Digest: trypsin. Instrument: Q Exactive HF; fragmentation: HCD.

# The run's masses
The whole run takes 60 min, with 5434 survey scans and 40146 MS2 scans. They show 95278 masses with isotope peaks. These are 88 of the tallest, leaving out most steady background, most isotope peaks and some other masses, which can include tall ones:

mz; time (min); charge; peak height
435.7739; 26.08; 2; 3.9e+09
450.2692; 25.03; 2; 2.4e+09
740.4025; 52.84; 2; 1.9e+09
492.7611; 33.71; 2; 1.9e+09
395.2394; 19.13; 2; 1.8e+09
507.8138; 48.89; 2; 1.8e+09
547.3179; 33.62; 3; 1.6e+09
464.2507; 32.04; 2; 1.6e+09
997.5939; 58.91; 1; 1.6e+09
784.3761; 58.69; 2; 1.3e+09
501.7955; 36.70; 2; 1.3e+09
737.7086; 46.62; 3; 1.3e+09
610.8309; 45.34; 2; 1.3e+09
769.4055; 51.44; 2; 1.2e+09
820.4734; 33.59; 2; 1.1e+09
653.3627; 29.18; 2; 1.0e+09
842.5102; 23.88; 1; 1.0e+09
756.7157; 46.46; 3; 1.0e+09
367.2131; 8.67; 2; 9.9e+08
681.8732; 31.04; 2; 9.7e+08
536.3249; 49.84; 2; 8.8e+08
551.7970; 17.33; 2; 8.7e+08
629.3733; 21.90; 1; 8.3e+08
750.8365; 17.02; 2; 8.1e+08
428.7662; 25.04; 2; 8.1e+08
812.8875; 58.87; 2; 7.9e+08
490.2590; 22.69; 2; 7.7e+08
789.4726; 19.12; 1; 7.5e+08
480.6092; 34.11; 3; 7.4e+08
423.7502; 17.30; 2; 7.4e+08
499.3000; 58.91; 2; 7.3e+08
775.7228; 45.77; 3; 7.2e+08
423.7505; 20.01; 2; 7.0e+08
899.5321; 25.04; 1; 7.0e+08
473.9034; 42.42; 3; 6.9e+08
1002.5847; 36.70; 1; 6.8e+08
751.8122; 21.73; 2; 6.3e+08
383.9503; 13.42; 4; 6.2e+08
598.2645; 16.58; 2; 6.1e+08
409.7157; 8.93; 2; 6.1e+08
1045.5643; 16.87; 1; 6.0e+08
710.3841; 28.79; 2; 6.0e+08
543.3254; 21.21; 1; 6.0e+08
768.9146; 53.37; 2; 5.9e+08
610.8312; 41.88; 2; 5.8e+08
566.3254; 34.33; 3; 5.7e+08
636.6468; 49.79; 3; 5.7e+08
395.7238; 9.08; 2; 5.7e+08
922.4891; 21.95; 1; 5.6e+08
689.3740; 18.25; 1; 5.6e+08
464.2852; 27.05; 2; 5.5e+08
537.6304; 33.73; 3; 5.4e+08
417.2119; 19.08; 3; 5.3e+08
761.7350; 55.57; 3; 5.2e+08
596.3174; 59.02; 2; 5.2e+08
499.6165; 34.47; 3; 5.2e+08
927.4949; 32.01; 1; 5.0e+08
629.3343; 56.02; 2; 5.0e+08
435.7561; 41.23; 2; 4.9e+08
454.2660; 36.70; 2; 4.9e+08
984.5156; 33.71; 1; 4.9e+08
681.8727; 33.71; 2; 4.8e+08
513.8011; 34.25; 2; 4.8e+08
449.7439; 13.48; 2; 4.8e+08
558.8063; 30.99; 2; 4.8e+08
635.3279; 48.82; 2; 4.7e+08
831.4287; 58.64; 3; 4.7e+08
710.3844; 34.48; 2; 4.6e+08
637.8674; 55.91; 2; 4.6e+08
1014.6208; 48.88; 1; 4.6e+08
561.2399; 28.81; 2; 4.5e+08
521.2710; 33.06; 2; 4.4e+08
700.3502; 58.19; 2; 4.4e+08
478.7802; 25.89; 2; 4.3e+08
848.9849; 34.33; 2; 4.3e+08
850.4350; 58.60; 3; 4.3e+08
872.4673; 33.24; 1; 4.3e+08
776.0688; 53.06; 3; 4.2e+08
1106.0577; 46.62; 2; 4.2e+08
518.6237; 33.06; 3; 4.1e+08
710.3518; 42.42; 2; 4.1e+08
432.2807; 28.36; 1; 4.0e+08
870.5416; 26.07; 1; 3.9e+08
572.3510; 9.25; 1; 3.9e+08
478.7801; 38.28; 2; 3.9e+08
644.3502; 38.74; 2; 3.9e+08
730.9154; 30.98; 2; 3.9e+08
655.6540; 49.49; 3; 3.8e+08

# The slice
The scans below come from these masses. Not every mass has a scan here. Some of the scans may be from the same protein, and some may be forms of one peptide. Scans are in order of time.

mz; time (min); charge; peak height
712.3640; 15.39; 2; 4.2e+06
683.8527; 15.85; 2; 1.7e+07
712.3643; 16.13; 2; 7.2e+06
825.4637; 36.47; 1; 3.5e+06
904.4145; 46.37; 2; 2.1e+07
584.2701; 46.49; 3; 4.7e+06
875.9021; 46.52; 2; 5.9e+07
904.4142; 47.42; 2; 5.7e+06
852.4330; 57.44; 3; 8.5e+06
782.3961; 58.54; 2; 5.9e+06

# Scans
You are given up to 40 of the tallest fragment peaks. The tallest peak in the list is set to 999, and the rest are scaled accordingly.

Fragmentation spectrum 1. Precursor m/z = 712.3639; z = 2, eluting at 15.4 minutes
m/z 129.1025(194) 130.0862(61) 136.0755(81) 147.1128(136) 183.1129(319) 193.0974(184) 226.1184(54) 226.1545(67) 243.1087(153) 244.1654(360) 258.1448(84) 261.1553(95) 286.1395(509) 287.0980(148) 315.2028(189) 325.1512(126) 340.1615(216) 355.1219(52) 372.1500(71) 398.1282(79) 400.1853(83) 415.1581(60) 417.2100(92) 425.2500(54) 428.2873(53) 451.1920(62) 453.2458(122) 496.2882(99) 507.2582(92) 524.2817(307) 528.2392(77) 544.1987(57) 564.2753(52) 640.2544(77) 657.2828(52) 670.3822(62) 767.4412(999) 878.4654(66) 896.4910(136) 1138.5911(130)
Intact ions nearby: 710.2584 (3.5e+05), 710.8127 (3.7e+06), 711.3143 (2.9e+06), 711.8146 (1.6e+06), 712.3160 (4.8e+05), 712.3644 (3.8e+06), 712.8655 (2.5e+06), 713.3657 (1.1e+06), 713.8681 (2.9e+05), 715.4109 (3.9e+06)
Peaks accounted for: 147.1128: y1, 244.1654: y2, 315.2028: y3, 428.2873: y4, 670.3822: y7, 767.4412: y8, 896.4910: y9, 1138.5911: y11, 286.1395: b2, 400.1853: b3, 528.2392: b4, 657.2828: b5, 129.1025: y1-H2O, 130.0862: y1-NH3, 226.1545: y2-H2O, 878.4654: y9-H2O, 640.2544: b5-NH3, 258.1448: a2, 243.1087: int(NQ), 287.0980: int(D(+57.02)N), 340.1615: int(PGGQ), 372.1500: int(NQE), 415.1581: int(D(+57.02)NQ), 453.2458: int(PGGQI), 524.2817: int(PGGQIA), 544.1987: int(D(+57.02)NQE)
Possible sequences:
  LD(+57.02)NQEPGGQIAPK | 50%
  (+57.02)-LDNQEPGGQIAPK | 20%
These differ only in where the modification sits.

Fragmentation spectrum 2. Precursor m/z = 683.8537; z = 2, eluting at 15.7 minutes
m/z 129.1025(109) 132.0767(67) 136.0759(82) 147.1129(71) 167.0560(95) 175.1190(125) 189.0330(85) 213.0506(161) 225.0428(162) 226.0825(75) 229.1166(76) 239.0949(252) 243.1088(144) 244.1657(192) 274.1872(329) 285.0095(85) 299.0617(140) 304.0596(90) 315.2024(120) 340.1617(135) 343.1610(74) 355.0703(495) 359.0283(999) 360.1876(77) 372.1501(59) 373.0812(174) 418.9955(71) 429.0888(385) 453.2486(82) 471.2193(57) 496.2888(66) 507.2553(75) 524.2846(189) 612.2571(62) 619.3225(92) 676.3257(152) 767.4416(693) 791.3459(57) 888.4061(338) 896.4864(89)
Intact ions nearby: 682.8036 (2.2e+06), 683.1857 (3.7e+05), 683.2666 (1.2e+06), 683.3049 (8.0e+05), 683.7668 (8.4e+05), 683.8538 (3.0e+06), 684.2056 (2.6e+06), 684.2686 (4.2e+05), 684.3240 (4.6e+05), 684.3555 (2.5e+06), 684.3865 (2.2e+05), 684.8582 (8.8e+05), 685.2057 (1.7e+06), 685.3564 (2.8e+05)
Peaks accounted for: 147.1129: y1, 244.1657: y2, 315.2024: y3, 767.4416: y8, 896.4864: y9, 229.1166: b2, 343.1610: b3, 471.2193: b4, 129.1025: y1-H2O
Possible sequences:
  LDNQEPGGQIAPK | 99%

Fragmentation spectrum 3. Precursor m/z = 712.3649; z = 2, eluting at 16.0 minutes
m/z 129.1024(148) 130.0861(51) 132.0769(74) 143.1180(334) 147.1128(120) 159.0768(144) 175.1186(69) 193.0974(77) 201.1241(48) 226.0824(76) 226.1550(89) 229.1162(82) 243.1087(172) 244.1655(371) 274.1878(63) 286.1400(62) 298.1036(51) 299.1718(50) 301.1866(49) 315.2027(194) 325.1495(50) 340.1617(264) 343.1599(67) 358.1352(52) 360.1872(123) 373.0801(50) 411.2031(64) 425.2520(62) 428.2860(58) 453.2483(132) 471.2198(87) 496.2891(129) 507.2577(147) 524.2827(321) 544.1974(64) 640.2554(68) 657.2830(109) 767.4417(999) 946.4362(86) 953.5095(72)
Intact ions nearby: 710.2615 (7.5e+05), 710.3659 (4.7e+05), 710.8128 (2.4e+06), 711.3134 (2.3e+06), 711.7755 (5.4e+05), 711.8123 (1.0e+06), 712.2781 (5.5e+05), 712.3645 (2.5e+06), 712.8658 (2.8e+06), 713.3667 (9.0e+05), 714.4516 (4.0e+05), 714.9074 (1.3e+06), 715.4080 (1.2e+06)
Peaks accounted for: none
Possible sequences: unassigned

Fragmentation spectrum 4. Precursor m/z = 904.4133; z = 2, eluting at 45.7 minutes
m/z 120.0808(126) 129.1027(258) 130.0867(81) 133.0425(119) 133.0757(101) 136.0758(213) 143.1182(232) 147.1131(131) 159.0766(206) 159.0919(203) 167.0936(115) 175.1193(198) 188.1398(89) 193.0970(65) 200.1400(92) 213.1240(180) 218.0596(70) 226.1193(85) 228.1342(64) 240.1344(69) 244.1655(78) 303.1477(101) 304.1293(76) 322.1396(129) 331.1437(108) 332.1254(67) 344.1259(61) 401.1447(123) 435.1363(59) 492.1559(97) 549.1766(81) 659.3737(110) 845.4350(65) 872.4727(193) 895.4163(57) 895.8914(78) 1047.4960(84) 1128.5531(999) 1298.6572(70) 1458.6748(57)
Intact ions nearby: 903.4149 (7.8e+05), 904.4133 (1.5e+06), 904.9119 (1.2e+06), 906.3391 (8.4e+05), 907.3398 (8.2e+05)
Peaks accounted for: 175.1193: y1, 659.3737: y5, 845.4350: y7, 1128.5531: y10, 1298.6572: y12, 1458.6748: y13, 332.1254: b2-H2O, 492.1559: b3-H2O, 549.1766: b4-H2O, 159.0766: a1, 322.1396: a2, 895.4163: prec-H2O 2+, 895.8914: prec-NH3 2+, 218.0596: int(C(+57.02)G), 331.1437: int(C(+57.02)GI), 133.0425: imm(C(cam)), 136.0758: imm(Y)
Possible sequences:
  E(+57.02)YC(+57.02)GIPGEADEELLR | 30%
  (+57.02)-EYC(+57.02)GIPGEADEELLR | 5%
These differ only in where the modification sits.

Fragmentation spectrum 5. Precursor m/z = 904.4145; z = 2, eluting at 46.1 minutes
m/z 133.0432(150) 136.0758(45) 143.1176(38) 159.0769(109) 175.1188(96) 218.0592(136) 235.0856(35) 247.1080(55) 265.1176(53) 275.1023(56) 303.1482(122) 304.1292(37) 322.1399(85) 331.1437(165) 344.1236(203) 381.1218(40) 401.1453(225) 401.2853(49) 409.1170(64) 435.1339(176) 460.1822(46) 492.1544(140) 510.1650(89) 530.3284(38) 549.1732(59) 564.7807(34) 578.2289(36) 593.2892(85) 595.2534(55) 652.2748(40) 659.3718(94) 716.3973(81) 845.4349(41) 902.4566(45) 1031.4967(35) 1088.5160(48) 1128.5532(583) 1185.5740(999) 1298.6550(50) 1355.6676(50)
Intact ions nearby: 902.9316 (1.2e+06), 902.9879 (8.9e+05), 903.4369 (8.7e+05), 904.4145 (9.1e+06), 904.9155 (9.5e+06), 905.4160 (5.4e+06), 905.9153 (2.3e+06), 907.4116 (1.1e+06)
Peaks accounted for: 175.1188: y1, 401.2853: y3, 530.3284: y4, 659.3718: y5, 902.4566: y7, 1031.4967: y8, 1088.5160: y9, 1185.5740: y10, 593.2892: y10 2+, 1298.6550: y11, 1355.6676: y12, 510.1650: b4, 275.1023: b2-H2O, 435.1339: b3-H2O, 492.1544: b4-H2O, 265.1176: a2, 218.0592: int(C(+57.02)G), 331.1437: int(C(+57.02)GI), 381.1218: int(YC(+57.02)G), 133.0432: imm(C(cam)), 136.0758: imm(Y)
Possible sequences:
  EYC(+57.02)GIPGEAD(+57.02)EELLR | 35%
  EYC(+57.02)GIPGE(+57.02)ADEELLR | 25%
  EYC(+57.02)GIPGEADE(+57.02)ELLR | 10%
These differ only in where the modification sits.

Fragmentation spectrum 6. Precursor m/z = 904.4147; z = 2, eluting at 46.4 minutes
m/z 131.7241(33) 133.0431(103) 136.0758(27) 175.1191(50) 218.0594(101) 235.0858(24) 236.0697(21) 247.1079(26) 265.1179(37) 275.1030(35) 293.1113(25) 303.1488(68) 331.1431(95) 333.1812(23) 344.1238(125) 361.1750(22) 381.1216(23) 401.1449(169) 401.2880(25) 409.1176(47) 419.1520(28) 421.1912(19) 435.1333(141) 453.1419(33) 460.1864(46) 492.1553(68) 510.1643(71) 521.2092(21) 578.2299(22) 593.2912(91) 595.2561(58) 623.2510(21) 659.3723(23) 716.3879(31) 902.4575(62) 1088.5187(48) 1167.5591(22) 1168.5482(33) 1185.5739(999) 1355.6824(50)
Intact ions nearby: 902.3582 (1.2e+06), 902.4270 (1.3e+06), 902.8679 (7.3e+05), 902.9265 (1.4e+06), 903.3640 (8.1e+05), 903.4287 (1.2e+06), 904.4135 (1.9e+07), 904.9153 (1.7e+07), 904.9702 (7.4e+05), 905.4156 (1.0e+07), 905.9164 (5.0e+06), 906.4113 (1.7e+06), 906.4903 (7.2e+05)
Peaks accounted for: 175.1191: y1, 401.2880: y3, 659.3723: y5, 902.4575: y7, 1088.5187: y9, 1185.5739: y10, 593.2912: y10 2+, 1355.6824: y12, 293.1113: b2, 453.1419: b3, 510.1643: b4, 623.2510: b5, 1167.5591: y10-H2O, 1168.5482: y10-NH3, 275.1030: b2-H2O, 435.1333: b3-H2O, 492.1553: b4-H2O, 265.1179: a2, 595.2561: a5, 218.0594: int(C(+57.02)G), 331.1431: int(C(+57.02)GI), 381.1216: int(YC(+57.02)G), 133.0431: imm(C(cam)), 136.0758: imm(Y)
Possible sequences:
  EYC(+57.02)GIPGEAD(+57.02)EELLR | 45%
  EYC(+57.02)GIPGEADE(+57.02)ELLR | 15%
  EYC(+57.02)GIPGEADEE(+57.02)LLR | 15%
These differ only in where the modification sits.

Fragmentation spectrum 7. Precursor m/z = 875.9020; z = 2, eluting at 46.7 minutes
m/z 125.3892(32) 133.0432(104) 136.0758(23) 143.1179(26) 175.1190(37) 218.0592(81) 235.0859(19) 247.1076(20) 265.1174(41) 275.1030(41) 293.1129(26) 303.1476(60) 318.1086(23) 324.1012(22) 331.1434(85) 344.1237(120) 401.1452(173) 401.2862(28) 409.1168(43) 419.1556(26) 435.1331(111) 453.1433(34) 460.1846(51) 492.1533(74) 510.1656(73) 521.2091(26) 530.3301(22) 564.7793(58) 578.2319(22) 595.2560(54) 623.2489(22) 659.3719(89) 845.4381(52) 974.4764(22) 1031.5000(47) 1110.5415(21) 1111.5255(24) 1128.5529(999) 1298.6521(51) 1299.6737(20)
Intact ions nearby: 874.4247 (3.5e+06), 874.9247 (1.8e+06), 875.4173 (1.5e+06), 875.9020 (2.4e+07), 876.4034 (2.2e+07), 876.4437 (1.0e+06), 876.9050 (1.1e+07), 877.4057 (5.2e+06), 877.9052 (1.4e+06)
Peaks accounted for: 175.1190: y1, 401.2862: y3, 530.3301: y4, 659.3719: y5, 845.4381: y7, 974.4764: y8, 1031.5000: y9, 1128.5529: y10, 564.7793: y10 2+, 1298.6521: y12, 293.1129: b2, 453.1433: b3, 510.1656: b4, 623.2489: b5, 1110.5415: y10-H2O, 1111.5255: y10-NH3, 275.1030: b2-H2O, 435.1331: b3-H2O, 492.1533: b4-H2O, 265.1174: a2, 595.2560: a5, 218.0592: int(C(+57.02)G), 324.1012: int(YC(+57.02)), 331.1434: int(C(+57.02)GI), 133.0432: imm(C(cam)), 136.0758: imm(Y)
Possible sequences:
  EYC(+57.02)GIPGEADEELLR | 99%

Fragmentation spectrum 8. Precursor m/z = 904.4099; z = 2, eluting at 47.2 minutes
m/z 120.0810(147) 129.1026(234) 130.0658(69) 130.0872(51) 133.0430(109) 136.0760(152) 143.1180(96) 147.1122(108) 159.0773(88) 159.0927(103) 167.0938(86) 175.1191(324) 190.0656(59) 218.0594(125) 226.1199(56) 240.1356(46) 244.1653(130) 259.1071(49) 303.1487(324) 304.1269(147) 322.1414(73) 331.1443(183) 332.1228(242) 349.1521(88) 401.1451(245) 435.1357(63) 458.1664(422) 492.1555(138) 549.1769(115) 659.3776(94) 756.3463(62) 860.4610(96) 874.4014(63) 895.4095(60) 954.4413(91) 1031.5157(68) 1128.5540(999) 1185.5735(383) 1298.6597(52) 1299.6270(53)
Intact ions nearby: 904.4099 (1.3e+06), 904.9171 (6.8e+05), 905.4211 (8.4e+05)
Peaks accounted for: 175.1191: y1, 659.3776: y5, 1128.5540: y10, 1298.6597: y12, 332.1228: b2-H2O, 492.1555: b3-H2O, 549.1769: b4-H2O, 159.0773: a1, 322.1414: a2, 895.4095: prec-H2O 2+, 331.1443: int(C(+57.02)GI), 133.0430: imm(C(cam)), 136.0760: imm(Y)
Possible sequences:
  E(+57.02)YC(+57.02)GIPGEADEELLR | 35%

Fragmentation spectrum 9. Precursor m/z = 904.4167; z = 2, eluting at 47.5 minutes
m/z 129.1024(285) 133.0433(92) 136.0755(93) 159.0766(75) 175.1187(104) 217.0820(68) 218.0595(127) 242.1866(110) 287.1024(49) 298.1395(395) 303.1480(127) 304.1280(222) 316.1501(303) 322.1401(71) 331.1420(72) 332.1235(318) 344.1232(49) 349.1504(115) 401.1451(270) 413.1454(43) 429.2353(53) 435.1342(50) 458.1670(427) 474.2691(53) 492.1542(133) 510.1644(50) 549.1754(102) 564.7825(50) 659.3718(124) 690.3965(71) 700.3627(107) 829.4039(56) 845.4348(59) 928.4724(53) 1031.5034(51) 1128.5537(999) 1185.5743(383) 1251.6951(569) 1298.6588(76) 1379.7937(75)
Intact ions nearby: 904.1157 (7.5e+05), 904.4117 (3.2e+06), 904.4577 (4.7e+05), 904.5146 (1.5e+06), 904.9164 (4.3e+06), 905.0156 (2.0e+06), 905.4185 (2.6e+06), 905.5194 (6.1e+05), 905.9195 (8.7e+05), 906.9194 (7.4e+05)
Peaks accounted for: 175.1187: y1, 659.3718: y5, 845.4348: y7, 1031.5034: y9, 1128.5537: y10, 564.7825: y10 2+, 1298.6588: y12, 510.1644: b3, 332.1235: b2-H2O, 492.1542: b3-H2O, 549.1754: b4-H2O, 159.0766: a1, 322.1401: a2, 331.1420: int(C(+57.02)GI), 133.0433: imm(C(cam)), 136.0755: imm(Y)
Possible sequences:
  E(+57.02)YC(+57.02)GIPGEADEELLR | 35%

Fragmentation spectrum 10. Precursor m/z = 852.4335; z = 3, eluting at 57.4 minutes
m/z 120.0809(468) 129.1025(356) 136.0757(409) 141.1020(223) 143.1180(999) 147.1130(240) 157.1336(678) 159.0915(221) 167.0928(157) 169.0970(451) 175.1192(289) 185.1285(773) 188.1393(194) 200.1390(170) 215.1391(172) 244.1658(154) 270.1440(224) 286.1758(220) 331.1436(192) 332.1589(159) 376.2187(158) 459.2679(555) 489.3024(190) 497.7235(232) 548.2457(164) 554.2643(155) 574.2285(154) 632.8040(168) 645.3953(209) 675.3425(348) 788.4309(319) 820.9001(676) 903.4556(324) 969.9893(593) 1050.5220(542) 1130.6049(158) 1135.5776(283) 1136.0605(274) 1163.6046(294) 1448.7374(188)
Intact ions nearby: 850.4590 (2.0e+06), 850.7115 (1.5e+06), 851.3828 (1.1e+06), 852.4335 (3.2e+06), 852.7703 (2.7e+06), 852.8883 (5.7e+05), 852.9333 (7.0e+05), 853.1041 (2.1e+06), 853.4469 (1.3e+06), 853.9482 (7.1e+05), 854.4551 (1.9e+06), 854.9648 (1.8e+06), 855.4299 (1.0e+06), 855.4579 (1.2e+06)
Peaks accounted for: 175.1192: y1, 459.2679: y4, 675.3425: y6, 788.4309: y7, 903.4556: y8, 1050.5220: y9, 1163.6046: y10, 1448.7374: y12, 969.9893: y17 2+, 185.1285: b2, 286.1758: b3, 157.1336: a2, 141.1020: int(PA-CO), 169.0970: int(PA), 215.1391: int(IT), 270.1440: int(TPA), 332.1589: int(PAY), 120.0809: imm(F), 136.0757: imm(Y)
Possible sequences:
  AITPAYPANHAD(+57.02)IIFDITDGNLR | 65%
  AITPAYPANH(+57.02)ADIIFDITDGNLR | 10%
These differ only in where the modification sits.

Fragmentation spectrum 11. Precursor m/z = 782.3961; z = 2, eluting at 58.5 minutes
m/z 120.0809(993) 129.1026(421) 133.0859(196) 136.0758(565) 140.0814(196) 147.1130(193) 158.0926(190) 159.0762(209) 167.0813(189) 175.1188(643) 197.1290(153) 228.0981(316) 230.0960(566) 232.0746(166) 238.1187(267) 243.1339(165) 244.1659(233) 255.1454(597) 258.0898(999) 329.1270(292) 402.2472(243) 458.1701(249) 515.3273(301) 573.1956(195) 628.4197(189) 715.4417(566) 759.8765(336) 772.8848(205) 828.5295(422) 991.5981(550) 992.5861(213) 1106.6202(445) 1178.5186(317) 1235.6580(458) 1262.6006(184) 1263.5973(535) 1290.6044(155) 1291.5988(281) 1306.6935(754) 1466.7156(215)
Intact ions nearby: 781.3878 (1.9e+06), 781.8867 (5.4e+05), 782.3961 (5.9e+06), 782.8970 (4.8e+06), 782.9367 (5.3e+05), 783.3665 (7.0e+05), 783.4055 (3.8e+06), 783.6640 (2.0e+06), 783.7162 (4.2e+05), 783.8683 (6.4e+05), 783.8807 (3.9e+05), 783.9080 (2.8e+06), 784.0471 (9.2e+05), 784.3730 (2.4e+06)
Peaks accounted for: 175.1188: y1, 402.2472: y3, 515.3273: y4, 628.4197: y5, 715.4417: y6, 828.5295: y7, 991.5981: y8, 1106.6202: y9, 1235.6580: y10, 1306.6935: y11, 1466.7156: y12, 258.0898: b2, 329.1270: b3, 458.1701: b4, 573.1956: b5, 158.0926: y1-NH3, 230.0960: a2, 232.0746: int(C(+57.02)A), 136.0758: imm(Y)
Possible sequences:
  PC(+57.02)AEDYLSLILNR | 99%

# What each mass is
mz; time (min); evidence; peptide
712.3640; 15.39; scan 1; LD(+57.02)NQEPGGQIAPK (uncertain)
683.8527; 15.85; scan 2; LDNQEPGGQIAPK
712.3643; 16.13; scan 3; unknown
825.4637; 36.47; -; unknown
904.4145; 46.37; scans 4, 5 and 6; EYC(+57.02)GIPGEAD(+57.02)EELLR (only a guess)
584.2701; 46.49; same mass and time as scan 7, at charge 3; EYC(+57.02)GIPGEADEELLR
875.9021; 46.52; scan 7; EYC(+57.02)GIPGEADEELLR
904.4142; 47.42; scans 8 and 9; E(+57.02)YC(+57.02)GIPGEADEELLR (only a guess)
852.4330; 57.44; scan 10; AITPAYPANHAD(+57.02)IIFDITDGNLR (uncertain)
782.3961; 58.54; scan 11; PC(+57.02)AEDYLSLILNR